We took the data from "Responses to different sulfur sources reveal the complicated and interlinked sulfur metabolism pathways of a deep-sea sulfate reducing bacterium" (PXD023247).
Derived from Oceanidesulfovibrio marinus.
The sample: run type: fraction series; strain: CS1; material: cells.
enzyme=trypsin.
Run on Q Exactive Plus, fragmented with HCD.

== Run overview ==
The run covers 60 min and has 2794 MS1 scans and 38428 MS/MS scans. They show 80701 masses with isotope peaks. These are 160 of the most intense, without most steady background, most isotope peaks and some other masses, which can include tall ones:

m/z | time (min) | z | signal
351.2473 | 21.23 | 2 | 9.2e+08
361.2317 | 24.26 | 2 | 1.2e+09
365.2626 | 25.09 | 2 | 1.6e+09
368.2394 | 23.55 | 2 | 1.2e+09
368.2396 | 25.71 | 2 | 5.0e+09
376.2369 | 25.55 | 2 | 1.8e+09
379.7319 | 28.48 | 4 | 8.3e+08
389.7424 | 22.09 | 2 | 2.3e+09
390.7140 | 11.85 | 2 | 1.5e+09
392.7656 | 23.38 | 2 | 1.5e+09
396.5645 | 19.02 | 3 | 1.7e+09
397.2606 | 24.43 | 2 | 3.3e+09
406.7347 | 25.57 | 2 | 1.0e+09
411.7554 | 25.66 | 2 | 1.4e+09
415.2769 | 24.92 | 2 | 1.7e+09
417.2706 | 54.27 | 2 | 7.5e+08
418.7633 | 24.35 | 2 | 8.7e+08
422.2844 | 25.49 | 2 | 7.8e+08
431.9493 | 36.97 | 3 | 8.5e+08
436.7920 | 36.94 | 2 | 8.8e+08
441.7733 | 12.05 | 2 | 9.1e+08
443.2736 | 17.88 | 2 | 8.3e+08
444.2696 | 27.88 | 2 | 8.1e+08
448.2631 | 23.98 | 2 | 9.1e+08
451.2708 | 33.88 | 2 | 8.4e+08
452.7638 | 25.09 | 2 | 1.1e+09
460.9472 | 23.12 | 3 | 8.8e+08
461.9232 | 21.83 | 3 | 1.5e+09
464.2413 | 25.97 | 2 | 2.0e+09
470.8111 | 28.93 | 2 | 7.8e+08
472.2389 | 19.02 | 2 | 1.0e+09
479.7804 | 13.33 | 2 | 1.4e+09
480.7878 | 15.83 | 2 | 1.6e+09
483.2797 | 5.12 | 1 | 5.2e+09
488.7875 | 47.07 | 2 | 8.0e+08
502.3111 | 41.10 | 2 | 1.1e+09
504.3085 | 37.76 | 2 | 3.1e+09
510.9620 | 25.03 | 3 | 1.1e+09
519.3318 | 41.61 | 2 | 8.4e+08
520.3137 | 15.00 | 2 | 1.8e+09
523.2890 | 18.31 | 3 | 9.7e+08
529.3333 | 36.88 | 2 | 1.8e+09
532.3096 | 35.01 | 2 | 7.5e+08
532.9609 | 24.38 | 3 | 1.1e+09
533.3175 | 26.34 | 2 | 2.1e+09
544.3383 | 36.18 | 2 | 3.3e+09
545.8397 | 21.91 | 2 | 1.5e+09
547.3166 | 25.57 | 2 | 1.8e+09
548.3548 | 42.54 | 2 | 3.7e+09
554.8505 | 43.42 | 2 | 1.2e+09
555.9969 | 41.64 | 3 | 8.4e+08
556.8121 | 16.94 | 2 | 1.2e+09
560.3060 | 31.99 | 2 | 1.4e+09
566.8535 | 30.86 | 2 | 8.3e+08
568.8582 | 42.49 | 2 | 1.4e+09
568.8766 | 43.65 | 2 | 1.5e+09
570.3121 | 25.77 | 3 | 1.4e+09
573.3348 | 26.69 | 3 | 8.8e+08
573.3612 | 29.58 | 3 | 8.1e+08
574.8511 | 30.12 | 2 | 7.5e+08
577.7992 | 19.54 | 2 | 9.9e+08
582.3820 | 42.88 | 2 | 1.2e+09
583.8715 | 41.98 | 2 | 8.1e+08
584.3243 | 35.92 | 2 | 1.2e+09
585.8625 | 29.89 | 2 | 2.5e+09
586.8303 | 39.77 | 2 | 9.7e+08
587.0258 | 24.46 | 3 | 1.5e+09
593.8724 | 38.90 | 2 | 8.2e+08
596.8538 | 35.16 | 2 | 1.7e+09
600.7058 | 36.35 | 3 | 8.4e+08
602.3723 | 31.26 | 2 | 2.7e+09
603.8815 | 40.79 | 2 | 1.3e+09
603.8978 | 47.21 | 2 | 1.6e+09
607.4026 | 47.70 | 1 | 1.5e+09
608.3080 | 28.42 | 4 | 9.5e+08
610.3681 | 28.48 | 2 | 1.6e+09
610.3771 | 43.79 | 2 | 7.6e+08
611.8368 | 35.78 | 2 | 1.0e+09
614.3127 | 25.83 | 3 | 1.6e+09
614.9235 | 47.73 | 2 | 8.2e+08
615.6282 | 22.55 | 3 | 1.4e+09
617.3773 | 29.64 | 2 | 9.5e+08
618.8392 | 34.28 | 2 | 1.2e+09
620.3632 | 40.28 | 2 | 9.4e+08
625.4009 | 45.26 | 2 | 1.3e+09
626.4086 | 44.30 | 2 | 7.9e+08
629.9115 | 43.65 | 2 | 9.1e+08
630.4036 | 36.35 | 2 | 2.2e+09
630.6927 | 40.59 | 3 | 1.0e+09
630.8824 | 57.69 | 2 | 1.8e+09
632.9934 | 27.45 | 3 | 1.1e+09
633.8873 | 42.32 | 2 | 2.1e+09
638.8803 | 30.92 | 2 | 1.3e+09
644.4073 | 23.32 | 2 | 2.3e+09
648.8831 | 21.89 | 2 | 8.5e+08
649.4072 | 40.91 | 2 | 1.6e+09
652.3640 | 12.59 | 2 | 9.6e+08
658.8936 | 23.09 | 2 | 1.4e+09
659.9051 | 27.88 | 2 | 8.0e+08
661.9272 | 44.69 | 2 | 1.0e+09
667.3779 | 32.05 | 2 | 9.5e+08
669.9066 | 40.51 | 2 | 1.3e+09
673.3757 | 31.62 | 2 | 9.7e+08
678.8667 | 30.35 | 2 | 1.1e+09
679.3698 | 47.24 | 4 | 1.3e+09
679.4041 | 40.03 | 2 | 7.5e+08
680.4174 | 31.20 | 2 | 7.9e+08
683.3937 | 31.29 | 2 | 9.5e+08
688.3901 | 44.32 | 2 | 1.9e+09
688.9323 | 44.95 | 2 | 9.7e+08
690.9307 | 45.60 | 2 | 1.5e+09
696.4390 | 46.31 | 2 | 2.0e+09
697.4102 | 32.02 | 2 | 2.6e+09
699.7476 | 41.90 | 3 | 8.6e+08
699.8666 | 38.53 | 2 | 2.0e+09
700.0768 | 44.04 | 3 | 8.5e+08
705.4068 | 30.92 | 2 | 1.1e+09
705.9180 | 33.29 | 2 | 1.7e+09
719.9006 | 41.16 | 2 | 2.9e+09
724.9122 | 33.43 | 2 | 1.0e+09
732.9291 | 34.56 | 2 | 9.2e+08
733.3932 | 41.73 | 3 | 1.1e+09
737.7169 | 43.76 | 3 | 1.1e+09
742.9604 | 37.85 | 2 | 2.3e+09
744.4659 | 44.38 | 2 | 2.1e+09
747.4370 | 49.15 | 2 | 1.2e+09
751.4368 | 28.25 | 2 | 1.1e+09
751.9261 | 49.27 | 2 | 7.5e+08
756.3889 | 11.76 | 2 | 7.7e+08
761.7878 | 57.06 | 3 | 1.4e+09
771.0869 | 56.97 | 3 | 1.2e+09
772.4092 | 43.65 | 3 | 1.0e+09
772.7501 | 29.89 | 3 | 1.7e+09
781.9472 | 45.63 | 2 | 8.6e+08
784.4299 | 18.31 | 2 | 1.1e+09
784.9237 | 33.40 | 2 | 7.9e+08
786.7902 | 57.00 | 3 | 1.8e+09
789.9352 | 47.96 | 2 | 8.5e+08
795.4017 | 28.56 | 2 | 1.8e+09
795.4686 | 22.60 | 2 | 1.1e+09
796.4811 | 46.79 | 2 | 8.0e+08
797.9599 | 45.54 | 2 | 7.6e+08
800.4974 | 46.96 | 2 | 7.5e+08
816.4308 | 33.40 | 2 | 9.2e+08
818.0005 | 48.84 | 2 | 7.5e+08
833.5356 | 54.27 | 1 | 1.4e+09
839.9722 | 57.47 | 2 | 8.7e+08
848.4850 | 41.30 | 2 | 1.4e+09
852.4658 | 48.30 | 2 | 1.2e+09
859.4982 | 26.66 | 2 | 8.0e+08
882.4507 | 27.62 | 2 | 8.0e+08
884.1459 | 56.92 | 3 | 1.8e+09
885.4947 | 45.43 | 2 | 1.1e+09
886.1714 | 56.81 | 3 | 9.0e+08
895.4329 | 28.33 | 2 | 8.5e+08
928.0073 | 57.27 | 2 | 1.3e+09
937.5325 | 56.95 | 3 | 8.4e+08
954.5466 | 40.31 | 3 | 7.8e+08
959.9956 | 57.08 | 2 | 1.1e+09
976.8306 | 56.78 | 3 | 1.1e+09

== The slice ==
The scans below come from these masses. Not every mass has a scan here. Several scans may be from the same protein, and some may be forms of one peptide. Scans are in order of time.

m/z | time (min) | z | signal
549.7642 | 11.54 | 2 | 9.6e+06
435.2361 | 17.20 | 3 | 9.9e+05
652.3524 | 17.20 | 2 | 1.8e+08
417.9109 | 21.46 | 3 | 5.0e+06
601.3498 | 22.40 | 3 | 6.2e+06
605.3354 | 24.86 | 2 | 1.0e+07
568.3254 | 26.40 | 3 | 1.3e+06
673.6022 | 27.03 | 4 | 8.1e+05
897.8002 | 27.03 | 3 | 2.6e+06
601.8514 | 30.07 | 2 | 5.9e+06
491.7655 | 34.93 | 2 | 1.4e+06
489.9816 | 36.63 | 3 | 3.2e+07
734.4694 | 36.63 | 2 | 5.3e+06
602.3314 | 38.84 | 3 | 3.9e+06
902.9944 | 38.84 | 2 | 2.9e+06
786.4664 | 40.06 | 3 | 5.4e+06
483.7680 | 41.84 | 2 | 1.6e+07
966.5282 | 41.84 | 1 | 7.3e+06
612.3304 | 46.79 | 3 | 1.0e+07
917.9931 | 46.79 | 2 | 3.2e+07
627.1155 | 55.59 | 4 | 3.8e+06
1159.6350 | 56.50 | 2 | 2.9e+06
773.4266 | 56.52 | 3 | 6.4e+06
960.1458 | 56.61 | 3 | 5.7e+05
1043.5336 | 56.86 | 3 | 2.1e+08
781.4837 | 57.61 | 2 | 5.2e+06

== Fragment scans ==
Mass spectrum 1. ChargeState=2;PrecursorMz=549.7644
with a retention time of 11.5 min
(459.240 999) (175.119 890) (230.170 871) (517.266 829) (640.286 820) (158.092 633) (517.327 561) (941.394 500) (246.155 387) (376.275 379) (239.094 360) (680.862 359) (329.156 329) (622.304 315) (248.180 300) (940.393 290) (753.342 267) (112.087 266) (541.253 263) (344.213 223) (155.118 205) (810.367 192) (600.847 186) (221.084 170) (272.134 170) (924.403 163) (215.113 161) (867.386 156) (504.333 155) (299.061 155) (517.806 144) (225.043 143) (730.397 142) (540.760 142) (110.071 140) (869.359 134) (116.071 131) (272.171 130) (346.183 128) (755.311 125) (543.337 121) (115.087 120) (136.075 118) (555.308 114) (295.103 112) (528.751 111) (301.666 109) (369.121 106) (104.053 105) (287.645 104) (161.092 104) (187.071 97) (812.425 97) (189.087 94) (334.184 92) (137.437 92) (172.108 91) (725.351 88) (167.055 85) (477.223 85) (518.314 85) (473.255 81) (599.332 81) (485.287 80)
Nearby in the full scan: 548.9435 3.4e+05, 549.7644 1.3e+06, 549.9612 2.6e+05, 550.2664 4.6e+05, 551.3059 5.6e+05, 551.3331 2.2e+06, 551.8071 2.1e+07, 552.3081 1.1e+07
First choice: (+229.16)-NDYMGGGR 99%
Assignments: 104.053 -> M immonium | 112.087 -> R-NH3 immonium | 136.075 -> Y immonium | 158.092 -> y1-NH3 | 175.119 -> y1 | 215.113 -> y2-NH3 | 230.170 -> cleaved tag | 272.134 -> y3-NH3 | 329.156 -> y4-NH3 | 344.213 -> b1 | 346.183 -> y4 | 459.240 -> b2 | 477.223 -> y5 | 540.760 -> parent-H2O 2+ | 541.253 -> parent-NH3 2+ | 622.304 -> b3 | 640.286 -> y6 | 725.351 -> a4 | 753.342 -> b4 | 755.311 -> y7 | 810.367 -> b5 | 867.386 -> b6 | 924.403 -> b7

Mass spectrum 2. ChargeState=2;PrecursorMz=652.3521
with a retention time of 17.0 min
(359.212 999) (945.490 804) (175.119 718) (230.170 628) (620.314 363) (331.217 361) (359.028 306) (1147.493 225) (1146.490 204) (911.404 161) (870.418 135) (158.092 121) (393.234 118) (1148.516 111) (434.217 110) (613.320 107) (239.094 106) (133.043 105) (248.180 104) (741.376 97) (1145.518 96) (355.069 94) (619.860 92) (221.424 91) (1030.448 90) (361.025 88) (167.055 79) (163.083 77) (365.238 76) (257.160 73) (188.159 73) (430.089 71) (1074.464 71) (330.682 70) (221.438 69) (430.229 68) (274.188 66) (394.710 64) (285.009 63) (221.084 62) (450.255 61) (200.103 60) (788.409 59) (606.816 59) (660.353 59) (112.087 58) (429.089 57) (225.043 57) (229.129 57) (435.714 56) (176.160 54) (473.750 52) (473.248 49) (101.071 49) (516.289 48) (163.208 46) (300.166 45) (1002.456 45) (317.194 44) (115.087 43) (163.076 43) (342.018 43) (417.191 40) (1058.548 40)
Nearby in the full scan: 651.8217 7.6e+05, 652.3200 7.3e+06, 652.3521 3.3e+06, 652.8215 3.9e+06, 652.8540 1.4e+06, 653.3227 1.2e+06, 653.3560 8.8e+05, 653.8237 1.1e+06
First choice: (+229.16)-EPGFQAQAAR 99%
Assignments: 101.071 -> Q immonium | 112.087 -> R-NH3 immonium | 158.092 -> y1-NH3 | 175.119 -> y1 | 229.129 -> y2-NH3 | 230.170 -> cleaved tag | 300.166 -> y3-NH3 | 317.194 -> y3 | 331.217 -> a1 | 359.212 -> b1 | 473.248 -> y9 2+ | 473.750 -> y9 2+ isotope | 516.289 -> y5 | 660.353 -> b4 | 788.409 -> b5 | 945.490 -> y9 | 1058.548 -> b8
Probably co-isolated: (+229.16)-YGYQEC(+57.02)VR, 2+, precursor 652.32. Ions: 274.188 -> y2 | 434.217 -> y3 | 450.255 -> b2 | 613.320 -> b3 | 741.376 -> b4 | 870.418 -> b5 | 911.404 -> y7 | 1030.448 -> b6

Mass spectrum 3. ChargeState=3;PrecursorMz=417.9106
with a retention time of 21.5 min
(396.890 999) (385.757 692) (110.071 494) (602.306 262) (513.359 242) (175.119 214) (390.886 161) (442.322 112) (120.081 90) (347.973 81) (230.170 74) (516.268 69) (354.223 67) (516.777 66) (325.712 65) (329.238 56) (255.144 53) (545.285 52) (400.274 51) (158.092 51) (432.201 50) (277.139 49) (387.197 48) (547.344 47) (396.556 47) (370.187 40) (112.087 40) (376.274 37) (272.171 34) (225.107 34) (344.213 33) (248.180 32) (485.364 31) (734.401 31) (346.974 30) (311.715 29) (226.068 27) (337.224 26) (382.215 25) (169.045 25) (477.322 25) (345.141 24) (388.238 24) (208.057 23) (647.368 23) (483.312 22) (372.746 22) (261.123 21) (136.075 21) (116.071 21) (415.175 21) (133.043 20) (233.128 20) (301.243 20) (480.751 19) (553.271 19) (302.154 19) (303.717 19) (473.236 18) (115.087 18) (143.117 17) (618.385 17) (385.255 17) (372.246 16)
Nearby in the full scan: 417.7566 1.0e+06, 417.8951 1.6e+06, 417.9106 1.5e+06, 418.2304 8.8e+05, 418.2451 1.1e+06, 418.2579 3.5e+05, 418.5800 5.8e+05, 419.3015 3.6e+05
First choice: (+229.16)-VLAHGIC(+57.02)PR 99%
Assignments: 110.071 -> H immonium | 112.087 -> R-NH3 immonium | 133.043 -> C(cam) immonium | 158.092 -> y1-NH3 | 175.119 -> y1 | 230.170 -> cleaved tag | 255.144 -> y2-NH3 | 272.171 -> y2 | 301.243 -> a1 | 325.712 -> b4 2+ | 329.238 -> b1 | 354.223 -> b5 2+ | 370.187 -> y6 2+ | 415.175 -> y3-NH3 | 432.201 -> y3 | 442.322 -> b2 | 485.364 -> a3 | 513.359 -> b3 | 545.285 -> y4 | 602.306 -> y5

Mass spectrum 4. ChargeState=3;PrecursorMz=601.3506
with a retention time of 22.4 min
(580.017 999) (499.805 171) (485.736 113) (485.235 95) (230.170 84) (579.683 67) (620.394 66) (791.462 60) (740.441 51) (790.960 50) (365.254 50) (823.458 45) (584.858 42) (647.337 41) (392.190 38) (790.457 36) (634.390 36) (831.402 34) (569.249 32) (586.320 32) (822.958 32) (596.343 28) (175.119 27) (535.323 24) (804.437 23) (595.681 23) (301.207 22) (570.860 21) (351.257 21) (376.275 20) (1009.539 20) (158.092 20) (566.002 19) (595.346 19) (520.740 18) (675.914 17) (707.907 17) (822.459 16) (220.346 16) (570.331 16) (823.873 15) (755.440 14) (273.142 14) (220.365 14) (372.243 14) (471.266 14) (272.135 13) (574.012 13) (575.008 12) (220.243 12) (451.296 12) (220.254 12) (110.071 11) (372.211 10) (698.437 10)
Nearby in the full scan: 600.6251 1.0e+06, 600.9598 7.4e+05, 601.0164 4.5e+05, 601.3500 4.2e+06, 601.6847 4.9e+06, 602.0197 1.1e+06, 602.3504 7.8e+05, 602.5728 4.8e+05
First choice: (+229.16)-AAK(+229.16)PGDAVVM(+15.99)VGGR 99%
Assignments: 158.092 -> y1-NH3 | 175.119 -> y1 | 230.170 -> cleaved tag | 272.135 -> y3-NH3 | 301.207 -> b1 | 365.254 -> b3 2+ | 372.243 -> b2 | 471.266 -> y5-CH4SO | 499.805 -> b6 2+ | 535.323 -> b7 2+ | 570.331 -> y6-CH4SO | 580.017 -> parent-CH4SO 3+ | 584.858 -> b8 2+ | 595.346 -> parent-H2O 3+ | 595.681 -> parent-H2O 3+ isotope | 634.390 -> b9 2+ | 707.907 -> b10 2+ | 740.441 -> y8-CH4SO | 804.437 -> y8 | 1009.539 -> y11-CH4SO

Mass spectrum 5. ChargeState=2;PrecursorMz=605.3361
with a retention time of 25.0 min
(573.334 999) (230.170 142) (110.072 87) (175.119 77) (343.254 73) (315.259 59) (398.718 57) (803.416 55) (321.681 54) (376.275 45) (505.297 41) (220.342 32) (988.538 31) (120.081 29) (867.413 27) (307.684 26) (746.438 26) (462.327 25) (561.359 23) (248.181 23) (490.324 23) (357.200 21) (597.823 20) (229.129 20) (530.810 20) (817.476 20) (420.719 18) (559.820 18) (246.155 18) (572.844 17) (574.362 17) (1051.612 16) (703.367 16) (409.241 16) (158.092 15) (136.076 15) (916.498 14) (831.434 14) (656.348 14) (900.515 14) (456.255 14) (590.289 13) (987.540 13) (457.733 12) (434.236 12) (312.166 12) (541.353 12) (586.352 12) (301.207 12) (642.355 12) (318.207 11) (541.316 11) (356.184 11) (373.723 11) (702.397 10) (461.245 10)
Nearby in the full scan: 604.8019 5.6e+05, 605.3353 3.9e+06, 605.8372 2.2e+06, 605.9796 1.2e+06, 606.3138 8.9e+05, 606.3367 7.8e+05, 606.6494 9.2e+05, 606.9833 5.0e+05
First choice: (+229.16)-IFAGQAM(+15.99)AR 99%
Assignments: 120.081 -> F immonium | 158.092 -> y1-NH3 | 175.119 -> y1 | 229.129 -> y2-NH3 | 230.170 -> cleaved tag | 246.155 -> y2 | 315.259 -> a1 | 343.254 -> b1 | 462.327 -> a2 | 490.324 -> b2 | 561.359 -> b3 | 573.334 -> parent-CH4SO 2+ | 656.348 -> y7-CH4SO | 746.438 -> b5 | 803.416 -> y8-CH4SO | 817.476 -> b6 | 867.413 -> y8 | 900.515 -> b7-CH4SO

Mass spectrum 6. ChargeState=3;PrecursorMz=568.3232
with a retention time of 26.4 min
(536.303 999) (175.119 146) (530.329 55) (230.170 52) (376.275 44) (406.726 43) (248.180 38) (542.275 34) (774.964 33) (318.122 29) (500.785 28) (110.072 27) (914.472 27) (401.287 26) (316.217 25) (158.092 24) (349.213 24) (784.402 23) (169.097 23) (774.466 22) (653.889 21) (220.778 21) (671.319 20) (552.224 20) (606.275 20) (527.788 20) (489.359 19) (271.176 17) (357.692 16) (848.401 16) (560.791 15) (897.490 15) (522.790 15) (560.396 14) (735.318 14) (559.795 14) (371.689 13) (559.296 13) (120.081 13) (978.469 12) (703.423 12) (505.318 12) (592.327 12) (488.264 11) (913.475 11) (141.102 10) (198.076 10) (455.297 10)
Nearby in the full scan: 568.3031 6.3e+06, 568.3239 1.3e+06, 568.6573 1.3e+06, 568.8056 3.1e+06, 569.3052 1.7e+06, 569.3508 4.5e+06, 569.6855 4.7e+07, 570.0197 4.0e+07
First choice: (+229.16)-VRPDDAPAFEK(+229.16) 65%; something unlisted 35%
Assignments: 120.081 -> F immonium | 230.170 -> cleaved tag | 349.213 -> b4 2+ | 376.275 -> y1 | 406.726 -> b5 2+ | 505.318 -> y2

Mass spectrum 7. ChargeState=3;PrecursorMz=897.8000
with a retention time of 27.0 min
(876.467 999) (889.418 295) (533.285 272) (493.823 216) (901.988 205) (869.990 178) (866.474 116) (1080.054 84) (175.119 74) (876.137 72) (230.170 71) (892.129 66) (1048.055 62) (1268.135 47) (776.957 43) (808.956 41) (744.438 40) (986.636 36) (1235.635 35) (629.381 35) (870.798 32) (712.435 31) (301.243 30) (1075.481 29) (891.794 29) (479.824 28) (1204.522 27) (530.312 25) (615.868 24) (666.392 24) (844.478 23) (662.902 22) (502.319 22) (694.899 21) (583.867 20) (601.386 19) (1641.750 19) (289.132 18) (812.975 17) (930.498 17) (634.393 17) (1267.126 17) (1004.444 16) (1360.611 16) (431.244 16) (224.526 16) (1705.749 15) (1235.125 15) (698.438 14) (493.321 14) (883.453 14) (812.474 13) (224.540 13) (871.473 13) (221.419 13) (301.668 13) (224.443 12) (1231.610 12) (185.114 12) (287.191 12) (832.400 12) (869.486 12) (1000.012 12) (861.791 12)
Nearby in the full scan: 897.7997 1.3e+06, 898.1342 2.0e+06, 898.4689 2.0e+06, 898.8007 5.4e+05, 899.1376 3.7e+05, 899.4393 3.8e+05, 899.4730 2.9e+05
First choice: (+229.16)-GGSVVK(+229.16)PM(+15.99)TGVEADGPSDAGVMR 98%
Assignments: 175.119 -> y1 | 230.170 -> cleaved tag | 287.191 -> b1 | 289.132 -> y2-NH3 | 431.244 -> b3 | 493.823 -> b6 2+ | 502.319 -> a4 | 530.312 -> b4 | 533.285 -> y5 | 601.386 -> a5 | 615.868 -> b8 2+ | 629.381 -> b5 | 666.392 -> b9 2+ | 694.899 -> b10 2+ | 744.438 -> b11 2+ | 808.956 -> b12 2+ | 832.400 -> y8 | 844.478 -> b13 2+ | 876.467 -> parent-CH4SO 3+ | 889.418 -> y9 | 891.794 -> parent-H2O 3+ | 892.129 -> parent-NH3 3+ | 901.988 -> b14 2+ | 930.498 -> b15 2+ | 986.636 -> b6 | 1004.444 -> y10 | 1075.481 -> y11 | 1080.054 -> b18 2+ | 1204.522 -> y12 | 1360.611 -> y14 | 1641.750 -> y17-CH4SO | 1705.749 -> y17

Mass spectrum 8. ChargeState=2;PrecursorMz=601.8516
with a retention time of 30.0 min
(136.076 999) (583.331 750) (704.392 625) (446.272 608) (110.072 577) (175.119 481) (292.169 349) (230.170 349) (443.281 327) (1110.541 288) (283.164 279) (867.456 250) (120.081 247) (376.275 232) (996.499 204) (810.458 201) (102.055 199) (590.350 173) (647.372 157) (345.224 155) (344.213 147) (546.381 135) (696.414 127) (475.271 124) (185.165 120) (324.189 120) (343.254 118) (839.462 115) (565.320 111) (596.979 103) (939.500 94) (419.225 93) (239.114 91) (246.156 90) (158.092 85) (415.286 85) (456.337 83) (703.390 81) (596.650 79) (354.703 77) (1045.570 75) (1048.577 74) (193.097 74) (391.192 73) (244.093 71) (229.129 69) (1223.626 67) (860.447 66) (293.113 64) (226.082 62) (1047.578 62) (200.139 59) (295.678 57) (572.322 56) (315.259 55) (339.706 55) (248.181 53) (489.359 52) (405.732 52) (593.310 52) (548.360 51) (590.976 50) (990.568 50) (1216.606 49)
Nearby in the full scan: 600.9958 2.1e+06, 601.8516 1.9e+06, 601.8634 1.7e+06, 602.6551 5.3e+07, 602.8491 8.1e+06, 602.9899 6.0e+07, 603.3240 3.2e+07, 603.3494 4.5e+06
First choice: (+229.16)-LILNESER 90%
Assignments: 102.055 -> E immonium | 158.092 -> y1-NH3 | 175.119 -> y1 | 230.170 -> cleaved tag | 315.259 -> a1 | 343.254 -> b1 | 391.192 -> y3 | 456.337 -> b2 | 860.447 -> y7

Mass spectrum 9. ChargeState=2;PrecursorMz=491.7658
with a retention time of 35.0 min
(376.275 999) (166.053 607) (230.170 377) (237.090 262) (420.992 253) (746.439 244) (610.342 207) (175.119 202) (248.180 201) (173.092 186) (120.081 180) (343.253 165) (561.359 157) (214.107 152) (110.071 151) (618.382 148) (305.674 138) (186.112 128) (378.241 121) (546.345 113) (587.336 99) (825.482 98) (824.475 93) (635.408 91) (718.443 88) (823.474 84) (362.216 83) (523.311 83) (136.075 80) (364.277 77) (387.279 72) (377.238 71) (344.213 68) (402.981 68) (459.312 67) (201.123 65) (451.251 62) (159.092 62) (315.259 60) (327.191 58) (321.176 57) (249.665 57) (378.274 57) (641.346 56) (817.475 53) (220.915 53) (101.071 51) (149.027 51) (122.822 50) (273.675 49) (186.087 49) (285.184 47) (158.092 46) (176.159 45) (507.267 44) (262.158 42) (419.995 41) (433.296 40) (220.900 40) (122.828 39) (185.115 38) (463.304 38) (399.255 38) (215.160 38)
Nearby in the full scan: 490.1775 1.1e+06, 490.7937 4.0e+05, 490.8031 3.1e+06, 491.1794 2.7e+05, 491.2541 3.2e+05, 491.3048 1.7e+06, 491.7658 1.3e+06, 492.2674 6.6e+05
Compared with scan 5, the neutral mass is about 227.14 Da lighter. The peaks in common include that scan's b1, b3, b5 and b6.
First choice: (+229.16)-IFAGQAM(+15.99) 98%
Assignments: 101.071 -> Q immonium | 120.081 -> F immonium | 166.053 -> y1 | 173.092 -> y2-CH4SO | 230.170 -> cleaved tag | 237.090 -> y2 | 315.259 -> a1 | 343.253 -> b1 | 561.359 -> b3 | 618.382 -> b4 | 718.443 -> a5 | 746.439 -> b5 | 817.475 -> b6

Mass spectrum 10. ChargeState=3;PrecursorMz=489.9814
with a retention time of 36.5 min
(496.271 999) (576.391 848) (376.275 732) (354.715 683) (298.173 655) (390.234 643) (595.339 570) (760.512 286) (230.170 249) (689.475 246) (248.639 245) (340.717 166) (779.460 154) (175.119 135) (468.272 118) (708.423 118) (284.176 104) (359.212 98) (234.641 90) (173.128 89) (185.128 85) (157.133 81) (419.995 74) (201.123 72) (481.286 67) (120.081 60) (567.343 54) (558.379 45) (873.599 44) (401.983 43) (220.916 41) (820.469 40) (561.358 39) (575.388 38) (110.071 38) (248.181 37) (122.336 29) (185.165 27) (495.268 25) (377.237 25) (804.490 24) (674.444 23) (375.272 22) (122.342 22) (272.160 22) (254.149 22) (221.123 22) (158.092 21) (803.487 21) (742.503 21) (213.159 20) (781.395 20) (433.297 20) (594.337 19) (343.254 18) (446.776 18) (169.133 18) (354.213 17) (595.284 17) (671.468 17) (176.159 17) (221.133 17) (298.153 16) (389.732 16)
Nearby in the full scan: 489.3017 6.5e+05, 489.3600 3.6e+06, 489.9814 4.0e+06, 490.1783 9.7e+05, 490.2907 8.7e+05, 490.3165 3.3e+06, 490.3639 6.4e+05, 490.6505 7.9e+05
First choice: (+229.16)-EHVLALSLK(+229.16) 99%
Assignments: 110.071 -> H immonium | 157.133 -> LA-CO internal | 173.128 -> LS-CO internal | 185.128 -> LA internal | 185.165 -> VL-CO internal | 201.123 -> LS internal | 213.159 -> VL internal | 230.170 -> cleaved tag | 248.639 -> b2 2+ | 254.149 -> ALS-H2O internal | 272.160 -> ALS internal | 298.173 -> b3 2+ | 354.715 -> b4 2+ | 359.212 -> b1 | 376.275 -> y1 | 390.234 -> b5 2+ | 446.776 -> b6 2+ | 468.272 -> a2 | 481.286 -> b7-H2O 2+ | 496.271 -> b2 | 558.379 -> y3-H2O | 567.343 -> a3 | 576.391 -> y3 | 595.339 -> b3 | 671.468 -> y4-H2O | 689.475 -> y4 | 708.423 -> b4 | 742.503 -> y5-H2O | 760.512 -> y5 | 779.460 -> b5 | 873.599 -> y6

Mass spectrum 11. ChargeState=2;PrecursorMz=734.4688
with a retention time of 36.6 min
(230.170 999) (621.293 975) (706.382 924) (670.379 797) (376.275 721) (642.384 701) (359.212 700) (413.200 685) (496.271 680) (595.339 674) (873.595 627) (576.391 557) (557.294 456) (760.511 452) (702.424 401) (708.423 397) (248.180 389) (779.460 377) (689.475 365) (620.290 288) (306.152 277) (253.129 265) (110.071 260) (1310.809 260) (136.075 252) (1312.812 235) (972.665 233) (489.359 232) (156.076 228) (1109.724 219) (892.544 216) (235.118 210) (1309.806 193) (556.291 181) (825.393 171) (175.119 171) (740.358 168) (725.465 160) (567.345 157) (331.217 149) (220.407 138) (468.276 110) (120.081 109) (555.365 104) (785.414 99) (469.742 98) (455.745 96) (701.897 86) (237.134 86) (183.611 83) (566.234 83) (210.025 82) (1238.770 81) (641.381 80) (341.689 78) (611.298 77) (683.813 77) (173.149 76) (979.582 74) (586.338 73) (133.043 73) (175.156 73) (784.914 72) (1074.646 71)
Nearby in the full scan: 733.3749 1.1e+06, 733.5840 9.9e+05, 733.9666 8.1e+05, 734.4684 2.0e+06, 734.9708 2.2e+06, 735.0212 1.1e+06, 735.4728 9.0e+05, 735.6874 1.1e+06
Same neutral mass as scan 10, at another charge and at about the same time. Shared peaks include scan 10's b3, b4, b5, y1, y3, y4, y5 and y6.
First choice: (+229.16)-EHVLALSLK(+229.16) 99%
Assignments: 110.071 -> H immonium | 230.170 -> cleaved tag | 237.134 -> HV internal | 331.217 -> a1 | 359.212 -> b1 | 376.275 -> y1 | 468.276 -> a2 | 489.359 -> y2 | 496.271 -> b2 | 555.365 -> y8 2+ | 567.345 -> a3 | 576.391 -> y3 | 595.339 -> b3 | 689.475 -> y4 | 708.423 -> b4 | 725.465 -> parent-H2O 2+ | 760.511 -> y5 | 779.460 -> b5 | 873.595 -> y6 | 892.544 -> b6 | 972.665 -> y7 | 979.582 -> b7 | 1074.646 -> b8-H2O | 1109.724 -> y8

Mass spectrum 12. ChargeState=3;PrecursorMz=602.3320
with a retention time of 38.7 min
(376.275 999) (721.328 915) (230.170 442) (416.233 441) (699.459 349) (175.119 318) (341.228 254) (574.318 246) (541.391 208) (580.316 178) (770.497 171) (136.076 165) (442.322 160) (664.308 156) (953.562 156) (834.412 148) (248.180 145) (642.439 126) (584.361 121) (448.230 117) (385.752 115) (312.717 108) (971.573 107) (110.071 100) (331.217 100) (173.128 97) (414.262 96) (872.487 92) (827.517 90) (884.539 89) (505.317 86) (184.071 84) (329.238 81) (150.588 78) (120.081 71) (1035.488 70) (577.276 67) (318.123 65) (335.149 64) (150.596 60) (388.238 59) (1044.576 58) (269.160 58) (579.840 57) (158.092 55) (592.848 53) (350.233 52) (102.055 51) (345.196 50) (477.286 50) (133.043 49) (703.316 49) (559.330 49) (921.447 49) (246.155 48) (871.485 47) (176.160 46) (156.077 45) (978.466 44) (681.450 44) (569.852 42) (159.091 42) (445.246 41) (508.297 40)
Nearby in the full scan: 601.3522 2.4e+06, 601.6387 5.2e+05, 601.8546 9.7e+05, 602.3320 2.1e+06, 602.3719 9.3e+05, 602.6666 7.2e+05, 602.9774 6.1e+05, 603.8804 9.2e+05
First choice: (+229.16)-VLVTGAGGSIGSELC(+57.02)R 99%
Assignments: 102.055 -> E immonium | 133.043 -> C(cam) immonium | 158.092 -> y1-NH3 | 175.119 -> y1 | 230.170 -> cleaved tag | 318.123 -> y2-NH3 | 329.238 -> b1 | 335.149 -> y2 | 442.322 -> b2 | 448.230 -> y3 | 541.391 -> b3 | 577.276 -> y4 | 642.439 -> b4 | 664.308 -> y5 | 681.450 -> b5-H2O | 699.459 -> b5 | 703.316 -> y6-H2O | 721.328 -> y6 | 770.497 -> b6 | 827.517 -> b7 | 834.412 -> y7 | 884.539 -> b8 | 921.447 -> y8 | 953.562 -> b9-H2O | 971.573 -> b9 | 978.466 -> y9 | 1035.488 -> y10

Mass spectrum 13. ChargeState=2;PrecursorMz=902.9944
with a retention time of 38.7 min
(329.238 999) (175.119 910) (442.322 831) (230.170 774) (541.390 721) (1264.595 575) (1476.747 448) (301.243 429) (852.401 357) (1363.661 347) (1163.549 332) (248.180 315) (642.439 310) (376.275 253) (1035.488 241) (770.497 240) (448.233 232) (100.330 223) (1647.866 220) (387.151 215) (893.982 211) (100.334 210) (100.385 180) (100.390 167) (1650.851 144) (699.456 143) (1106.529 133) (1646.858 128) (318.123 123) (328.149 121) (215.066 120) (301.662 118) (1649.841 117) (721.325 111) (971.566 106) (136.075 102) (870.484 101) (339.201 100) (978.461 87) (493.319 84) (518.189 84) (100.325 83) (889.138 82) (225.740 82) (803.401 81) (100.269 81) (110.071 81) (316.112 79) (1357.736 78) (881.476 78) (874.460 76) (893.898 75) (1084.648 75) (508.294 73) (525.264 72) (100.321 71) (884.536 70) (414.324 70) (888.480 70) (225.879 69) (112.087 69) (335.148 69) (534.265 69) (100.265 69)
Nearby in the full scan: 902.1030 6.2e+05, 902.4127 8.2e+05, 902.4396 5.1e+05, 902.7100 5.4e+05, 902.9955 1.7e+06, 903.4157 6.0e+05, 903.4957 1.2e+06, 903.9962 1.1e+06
The same neutral mass as scan 12, in a different charge state and at about the same time. The peaks in common include that scan's b8, b9, y1, y2, y3, y6, y9 and y10.
First choice: (+229.16)-VLVTGAGGSIGSELC(+57.02)R 99%
Assignments: 112.087 -> R-NH3 immonium | 175.119 -> y1 | 230.170 -> cleaved tag | 301.243 -> a1 | 318.123 -> y2-NH3 | 329.238 -> b1 | 335.148 -> y2 | 414.324 -> a2 | 442.322 -> b2 | 448.233 -> y3 | 541.390 -> b3 | 642.439 -> b4 | 699.456 -> b5 | 721.325 -> y6 | 770.497 -> b6 | 884.536 -> b8 | 893.982 -> parent-H2O 2+ | 971.566 -> b9 | 978.461 -> y9 | 1035.488 -> y10 | 1084.648 -> b10 | 1106.529 -> y11 | 1163.549 -> y12 | 1264.595 -> y13 | 1357.736 -> b13 | 1363.661 -> y14 | 1476.747 -> y15

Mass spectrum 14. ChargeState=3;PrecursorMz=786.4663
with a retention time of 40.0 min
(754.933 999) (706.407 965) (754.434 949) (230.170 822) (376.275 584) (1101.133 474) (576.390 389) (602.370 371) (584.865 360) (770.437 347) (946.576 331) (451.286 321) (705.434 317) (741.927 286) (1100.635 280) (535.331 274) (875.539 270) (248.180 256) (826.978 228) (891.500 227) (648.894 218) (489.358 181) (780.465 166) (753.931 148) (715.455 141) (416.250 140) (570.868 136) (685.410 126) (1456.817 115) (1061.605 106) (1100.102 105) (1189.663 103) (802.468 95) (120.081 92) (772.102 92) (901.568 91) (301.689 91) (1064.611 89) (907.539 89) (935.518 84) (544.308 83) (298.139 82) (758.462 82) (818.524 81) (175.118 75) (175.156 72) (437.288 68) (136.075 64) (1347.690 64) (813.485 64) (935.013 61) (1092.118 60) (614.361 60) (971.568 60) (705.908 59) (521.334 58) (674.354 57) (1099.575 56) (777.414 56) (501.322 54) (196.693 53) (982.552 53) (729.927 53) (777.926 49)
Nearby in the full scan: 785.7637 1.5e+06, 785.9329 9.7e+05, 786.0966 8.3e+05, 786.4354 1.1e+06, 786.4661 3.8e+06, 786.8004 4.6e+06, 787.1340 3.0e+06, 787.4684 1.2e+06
First choice: (+229.16)-WQK(+229.16)PAVQDAGLESLK(+229.16) 99%
Assignments: 230.170 -> cleaved tag | 376.275 -> y1 | 416.250 -> b1 | 451.286 -> b3 2+ | 489.358 -> y2 | 535.331 -> b5 2+ | 544.308 -> b2 | 576.390 -> y3 | 584.865 -> b6 2+ | 648.894 -> b7 2+ | 705.434 -> y4 | 706.407 -> b8 2+ | 741.927 -> b9 2+ | 770.437 -> b10 2+ | 780.465 -> parent-H2O 3+ | 818.524 -> y5 | 826.978 -> b11 2+ | 875.539 -> y6 | 891.500 -> b12 2+ | 901.568 -> b3 | 907.539 -> y13 2+ | 935.013 -> b13 2+ | 935.518 -> b13 2+ isotope | 946.576 -> y7 | 971.568 -> y14 2+ | 982.552 -> b14-H2O 2+ | 1061.605 -> y8 | 1189.663 -> y9 | 1456.817 -> y12

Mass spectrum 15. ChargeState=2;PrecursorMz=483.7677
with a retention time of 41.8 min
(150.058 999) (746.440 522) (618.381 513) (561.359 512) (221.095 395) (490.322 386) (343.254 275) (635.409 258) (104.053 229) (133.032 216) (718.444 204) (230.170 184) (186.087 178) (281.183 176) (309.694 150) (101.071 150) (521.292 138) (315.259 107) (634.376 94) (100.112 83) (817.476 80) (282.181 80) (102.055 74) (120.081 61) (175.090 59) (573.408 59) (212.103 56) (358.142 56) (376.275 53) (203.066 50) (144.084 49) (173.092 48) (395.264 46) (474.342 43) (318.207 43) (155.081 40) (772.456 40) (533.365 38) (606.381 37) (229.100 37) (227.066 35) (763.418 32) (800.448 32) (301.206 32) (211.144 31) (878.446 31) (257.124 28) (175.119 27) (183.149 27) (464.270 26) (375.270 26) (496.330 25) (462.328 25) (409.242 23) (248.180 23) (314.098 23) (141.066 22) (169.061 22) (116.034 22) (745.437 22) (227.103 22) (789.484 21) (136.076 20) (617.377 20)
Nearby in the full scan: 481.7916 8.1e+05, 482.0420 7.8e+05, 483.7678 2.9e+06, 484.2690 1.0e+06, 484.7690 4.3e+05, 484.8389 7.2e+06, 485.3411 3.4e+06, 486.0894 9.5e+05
Compared with scan 9, the neutral mass is about 16.00 Da lighter. Recurring here: that scan's b1, b3, b4, b5 and b6. Shifted by that mass: that scan's y1 to 150.058, y2 to 221.095.
First choice: (+229.16)-IFAGQAM 99%
Assignments: 101.071 -> Q immonium | 104.053 -> M immonium | 120.081 -> F immonium | 150.058 -> y1 | 186.087 -> GQ internal | 221.095 -> y2 | 230.170 -> cleaved tag | 257.124 -> AGQ internal | 315.259 -> a1 | 343.254 -> b1 | 462.328 -> a2 | 490.322 -> b2 | 533.365 -> a3 | 561.359 -> b3 | 618.381 -> b4 | 718.444 -> a5 | 746.440 -> b5 | 789.484 -> a6 | 800.448 -> b6-NH3 | 817.476 -> b6

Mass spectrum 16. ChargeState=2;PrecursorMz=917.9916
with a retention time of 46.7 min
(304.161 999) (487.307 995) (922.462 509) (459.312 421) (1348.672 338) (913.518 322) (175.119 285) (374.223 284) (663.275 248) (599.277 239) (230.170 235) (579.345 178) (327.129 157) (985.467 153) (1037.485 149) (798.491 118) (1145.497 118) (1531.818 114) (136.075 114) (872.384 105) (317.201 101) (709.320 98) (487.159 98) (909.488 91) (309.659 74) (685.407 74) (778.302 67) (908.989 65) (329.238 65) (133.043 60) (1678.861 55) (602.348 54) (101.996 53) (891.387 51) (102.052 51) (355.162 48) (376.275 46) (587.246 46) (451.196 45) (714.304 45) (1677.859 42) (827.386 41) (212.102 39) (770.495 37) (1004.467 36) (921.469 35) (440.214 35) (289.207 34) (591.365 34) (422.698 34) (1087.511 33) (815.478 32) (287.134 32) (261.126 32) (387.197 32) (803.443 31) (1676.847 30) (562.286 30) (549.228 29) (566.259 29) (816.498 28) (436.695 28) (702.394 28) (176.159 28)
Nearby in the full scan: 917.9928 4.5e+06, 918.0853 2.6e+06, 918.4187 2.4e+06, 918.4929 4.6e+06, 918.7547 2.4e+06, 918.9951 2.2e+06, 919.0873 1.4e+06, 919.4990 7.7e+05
First choice: (+229.16)-SGIPTIN(+0.98)GSLVFDER 99%
Assignments: 175.119 -> y1 | 230.170 -> cleaved tag | 287.134 -> y2-NH3 | 289.207 -> a1 | 304.161 -> y2 | 317.201 -> b1 | 374.223 -> b2 | 459.312 -> a3 | 487.307 -> b3 | 549.228 -> y4-NH3 | 566.259 -> y4 | 685.407 -> b5 | 770.495 -> a6 | 798.491 -> b6 | 908.989 -> parent-H2O 2+ | 909.488 -> parent-H2O 2+ isotope | 913.518 -> b7 | 922.462 -> y8 | 1037.485 -> y9 | 1348.672 -> y12 | 1531.818 -> b13

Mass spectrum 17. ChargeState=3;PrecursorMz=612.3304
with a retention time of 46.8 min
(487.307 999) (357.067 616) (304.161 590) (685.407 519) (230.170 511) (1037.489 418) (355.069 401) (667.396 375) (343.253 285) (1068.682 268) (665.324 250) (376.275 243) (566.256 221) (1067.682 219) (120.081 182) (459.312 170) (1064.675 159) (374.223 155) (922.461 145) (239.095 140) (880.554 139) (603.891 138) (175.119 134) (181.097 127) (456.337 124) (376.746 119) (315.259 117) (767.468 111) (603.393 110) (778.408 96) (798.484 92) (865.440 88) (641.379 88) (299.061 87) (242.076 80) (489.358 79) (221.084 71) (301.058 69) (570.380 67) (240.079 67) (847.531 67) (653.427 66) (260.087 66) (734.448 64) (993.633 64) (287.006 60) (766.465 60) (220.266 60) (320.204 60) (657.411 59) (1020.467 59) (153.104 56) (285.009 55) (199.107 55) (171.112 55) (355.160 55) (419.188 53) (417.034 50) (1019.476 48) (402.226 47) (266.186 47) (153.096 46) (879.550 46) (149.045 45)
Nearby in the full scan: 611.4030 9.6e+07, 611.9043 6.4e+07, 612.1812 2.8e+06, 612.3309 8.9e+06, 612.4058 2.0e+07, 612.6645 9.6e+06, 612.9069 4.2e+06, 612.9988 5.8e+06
The same neutral mass as scan 16, in a different charge state and at about the same time. Shared peaks include scan 16's b3, b5, b6, y1, y2, y4, y8 and y9.
First choice: (+229.16)-SGIPTIN(+0.98)GSLVFDER 90%
Assignments: 120.081 -> F immonium | 171.112 -> GI internal | 175.119 -> y1 | 181.097 -> PT-H2O internal | 199.107 -> PT internal | 230.170 -> cleaved tag | 242.076 -> N(+0.98)GS-H2O internal | 260.087 -> N(+0.98)GS internal | 304.161 -> y2 | 374.223 -> b2 | 419.188 -> y3 | 459.312 -> a3 | 487.307 -> b3 | 566.256 -> y4 | 657.411 -> a5 | 665.324 -> y5 | 667.396 -> b5-H2O | 685.407 -> b5 | 778.408 -> y6 | 798.484 -> b6 | 865.440 -> y7 | 922.461 -> y8 | 1019.476 -> y9-H2O | 1020.467 -> y9-NH3 | 1037.489 -> y9

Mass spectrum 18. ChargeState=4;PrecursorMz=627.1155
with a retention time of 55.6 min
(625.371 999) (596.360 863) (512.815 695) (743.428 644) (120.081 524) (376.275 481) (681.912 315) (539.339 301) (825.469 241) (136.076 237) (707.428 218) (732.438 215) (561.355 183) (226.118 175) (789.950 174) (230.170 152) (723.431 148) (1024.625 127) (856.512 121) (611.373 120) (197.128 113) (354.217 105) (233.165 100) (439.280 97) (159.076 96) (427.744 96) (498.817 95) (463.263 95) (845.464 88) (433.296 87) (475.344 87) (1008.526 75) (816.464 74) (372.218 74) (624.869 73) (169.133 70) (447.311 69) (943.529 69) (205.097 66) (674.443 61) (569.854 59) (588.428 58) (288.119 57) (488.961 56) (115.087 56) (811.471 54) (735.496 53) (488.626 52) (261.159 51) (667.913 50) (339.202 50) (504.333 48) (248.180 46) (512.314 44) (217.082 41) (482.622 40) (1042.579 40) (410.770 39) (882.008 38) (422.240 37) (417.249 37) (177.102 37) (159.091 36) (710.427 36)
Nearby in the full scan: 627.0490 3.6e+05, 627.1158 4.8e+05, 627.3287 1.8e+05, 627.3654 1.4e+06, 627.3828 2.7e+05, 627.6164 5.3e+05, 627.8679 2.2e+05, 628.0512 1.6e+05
First choice: none found
Some peaks fit a peptide that may have been co-isolated: (+229.16)-IEEMLYPVIGAGK(+229.16), 3+, precursor 626.70. Ions: 376.275 -> y1 | 433.296 -> y2 | 504.333 -> y3 | 561.355 -> y4 | 674.443 -> y5 | 845.464 -> b5 | 1008.526 -> b6

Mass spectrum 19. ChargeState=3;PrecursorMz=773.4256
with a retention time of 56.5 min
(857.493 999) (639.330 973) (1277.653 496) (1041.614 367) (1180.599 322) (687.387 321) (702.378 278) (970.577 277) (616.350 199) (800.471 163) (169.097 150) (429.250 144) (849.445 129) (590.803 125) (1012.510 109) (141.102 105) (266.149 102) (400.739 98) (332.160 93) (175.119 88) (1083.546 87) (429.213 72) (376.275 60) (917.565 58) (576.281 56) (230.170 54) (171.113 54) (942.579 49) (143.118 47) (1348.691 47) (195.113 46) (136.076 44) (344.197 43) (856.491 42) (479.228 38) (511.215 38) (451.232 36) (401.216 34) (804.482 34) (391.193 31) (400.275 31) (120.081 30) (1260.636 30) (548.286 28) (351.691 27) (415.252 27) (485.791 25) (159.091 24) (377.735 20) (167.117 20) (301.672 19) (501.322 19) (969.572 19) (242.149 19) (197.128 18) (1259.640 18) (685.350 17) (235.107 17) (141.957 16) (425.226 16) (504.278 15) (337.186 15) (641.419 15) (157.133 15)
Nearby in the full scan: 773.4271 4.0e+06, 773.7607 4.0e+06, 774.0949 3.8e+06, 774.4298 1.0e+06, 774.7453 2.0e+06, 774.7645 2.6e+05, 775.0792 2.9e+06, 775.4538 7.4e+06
First choice: (+229.16)-GLTDALGIAPPAYFPTISER 99%
Assignments: 120.081 -> F immonium | 136.076 -> Y immonium | 141.102 -> AP-CO internal | 143.118 -> LG-CO internal | 167.117 -> PP-CO internal | 169.097 -> AP internal | 171.113 -> LG internal | 175.119 -> y1 | 195.113 -> PP internal | 230.170 -> cleaved tag | 235.107 -> AY internal | 242.149 -> ALG internal | 266.149 -> APP internal | 332.160 -> PAY internal | 337.186 -> APPA internal | 351.691 -> y6 2+ | 391.193 -> y3 | 400.275 -> b2 | 425.226 -> y7 2+ | 429.213 -> PPAY internal | 479.228 -> PAYF internal | 501.322 -> b3 | 504.278 -> y4 | 576.281 -> PPAYF internal | 590.803 -> y10 2+ | 616.350 -> b4 | 639.330 -> y11 2+ | 685.350 -> y6-NH3 | 687.387 -> b5 | 702.378 -> y6 | 800.471 -> b6 | 849.445 -> y7 | 857.493 -> b7 | 942.579 -> a8 | 970.577 -> b8 | 1012.510 -> y8 | 1041.614 -> b9 | 1083.546 -> y9 | 1180.599 -> y10 | 1259.640 -> y11-H2O | 1260.636 -> y11-NH3 | 1277.653 -> y11 | 1348.691 -> y12

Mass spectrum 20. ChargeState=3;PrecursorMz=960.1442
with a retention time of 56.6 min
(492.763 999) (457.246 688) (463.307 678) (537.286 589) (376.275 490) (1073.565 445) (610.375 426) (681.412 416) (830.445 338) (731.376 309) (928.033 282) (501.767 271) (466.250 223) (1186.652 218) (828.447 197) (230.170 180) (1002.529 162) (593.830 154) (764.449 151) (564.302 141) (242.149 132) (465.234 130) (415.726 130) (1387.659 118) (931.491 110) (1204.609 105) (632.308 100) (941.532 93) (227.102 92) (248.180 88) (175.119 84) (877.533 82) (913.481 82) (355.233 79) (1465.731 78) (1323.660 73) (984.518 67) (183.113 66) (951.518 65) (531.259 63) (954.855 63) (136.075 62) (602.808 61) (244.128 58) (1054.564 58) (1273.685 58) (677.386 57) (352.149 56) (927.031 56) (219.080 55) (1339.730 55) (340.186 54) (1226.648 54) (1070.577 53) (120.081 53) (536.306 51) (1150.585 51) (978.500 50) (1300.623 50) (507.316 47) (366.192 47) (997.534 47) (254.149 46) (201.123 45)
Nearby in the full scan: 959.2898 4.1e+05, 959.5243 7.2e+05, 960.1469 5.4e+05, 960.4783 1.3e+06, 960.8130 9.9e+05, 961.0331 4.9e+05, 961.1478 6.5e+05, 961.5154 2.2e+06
First choice: (+229.16)-ADDTVVTAAISSMSDDELM(+15.99)AFSK(+229.16) 99%
Assignments: 120.081 -> F immonium | 183.113 -> TV-H2O internal | 201.123 -> TV internal | 219.080 -> SM internal | 230.170 -> cleaved tag | 244.128 -> TAA internal | 376.275 -> y1 | 463.307 -> y2 | 531.259 -> b3 | 610.375 -> y3 | 632.308 -> b4 | 681.412 -> y4 | 731.376 -> b5 | 764.449 -> y5-CH4SO | 828.447 -> y5 | 830.445 -> b6 | 877.533 -> y6-CH4SO | 913.481 -> b7-H2O | 931.491 -> b7 | 941.532 -> y6 | 984.518 -> b8-H2O | 1002.529 -> b8 | 1070.577 -> y7 | 1073.565 -> b9 | 1186.652 -> b10 | 1273.685 -> b11 | 1300.623 -> y9 | 1323.660 -> y10-CH4SO | 1387.659 -> y10

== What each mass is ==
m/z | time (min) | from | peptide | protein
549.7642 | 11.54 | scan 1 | (+229.16)-NDYMGGGR | purL
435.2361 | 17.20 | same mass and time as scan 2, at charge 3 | (+229.16)-EPGFQAQAAR | purL
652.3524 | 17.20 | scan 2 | (+229.16)-EPGFQAQAAR | purL
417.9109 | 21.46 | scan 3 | (+229.16)-VLAHGIC(+57.02)PR | purL
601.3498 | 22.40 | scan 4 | (+229.16)-AAK(+229.16)PGDAVVM(+15.99)VGGR | purL
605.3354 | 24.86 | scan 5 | (+229.16)-IFAGQAM(+15.99)AR | purL
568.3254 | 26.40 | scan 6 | (+229.16)-VRPDDAPAFEK(+229.16) (uncertain) | purL, if the peptide is right
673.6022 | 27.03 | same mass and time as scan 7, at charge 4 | (+229.16)-GGSVVK(+229.16)PM(+15.99)TGVEADGPSDAGVMR | purL
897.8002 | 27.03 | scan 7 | (+229.16)-GGSVVK(+229.16)PM(+15.99)TGVEADGPSDAGVMR | purL
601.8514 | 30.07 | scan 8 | (+229.16)-LILNESER | Glycosyltransferase family 1 protein (A0ABX6NC37)
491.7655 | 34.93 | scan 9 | (+229.16)-IFAGQAM(+15.99) | purL
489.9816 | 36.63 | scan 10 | (+229.16)-EHVLALSLK(+229.16) | purL
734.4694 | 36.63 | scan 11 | (+229.16)-EHVLALSLK(+229.16) | purL
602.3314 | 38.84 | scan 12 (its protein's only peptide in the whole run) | (+229.16)-VLVTGAGGSIGSELC(+57.02)R | Polysaccharide biosynthesis protein (A0ABX6NGF5) (rests on one peptide)
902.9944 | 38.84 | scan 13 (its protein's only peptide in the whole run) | (+229.16)-VLVTGAGGSIGSELC(+57.02)R | Polysaccharide biosynthesis protein (A0ABX6NGF5) (rests on one peptide)
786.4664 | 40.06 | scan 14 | (+229.16)-WQK(+229.16)PAVQDAGLESLK(+229.16) | purL
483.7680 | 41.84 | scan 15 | (+229.16)-IFAGQAM | purL
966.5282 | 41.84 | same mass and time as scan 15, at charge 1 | (+229.16)-IFAGQAM | purL
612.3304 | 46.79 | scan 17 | (+229.16)-SGIPTIN(+0.98)GSLVFDER | purL
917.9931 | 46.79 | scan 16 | (+229.16)-SGIPTIN(+0.98)GSLVFDER | purL
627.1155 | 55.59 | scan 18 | unlabelled | -
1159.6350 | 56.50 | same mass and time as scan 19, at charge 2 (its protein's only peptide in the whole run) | (+229.16)-GLTDALGIAPPAYFPTISER | nuoG (rests on one peptide)
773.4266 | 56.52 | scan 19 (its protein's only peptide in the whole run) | (+229.16)-GLTDALGIAPPAYFPTISER | nuoG (rests on one peptide)
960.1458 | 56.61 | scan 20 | (+229.16)-ADDTVVTAAISSMSDDELM(+15.99)AFSK(+229.16) | purL
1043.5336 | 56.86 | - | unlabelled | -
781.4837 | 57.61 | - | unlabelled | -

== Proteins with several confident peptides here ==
- Scans 1, 2, 3, 4, 5, 7, 9, 10, 11, 14, 15, 16, 17 and 20: 11 peptides of Phosphoribosylformylglycinamidine synthase subunit PurL (purL, A0ABX6NF98). These scans cover residues 162-171, 176-207, 398-412, 440-453, 620-634, 668-690, 700-708, 793-800 and 955-963 of its 1000 residues. Scan 6 may belong here too.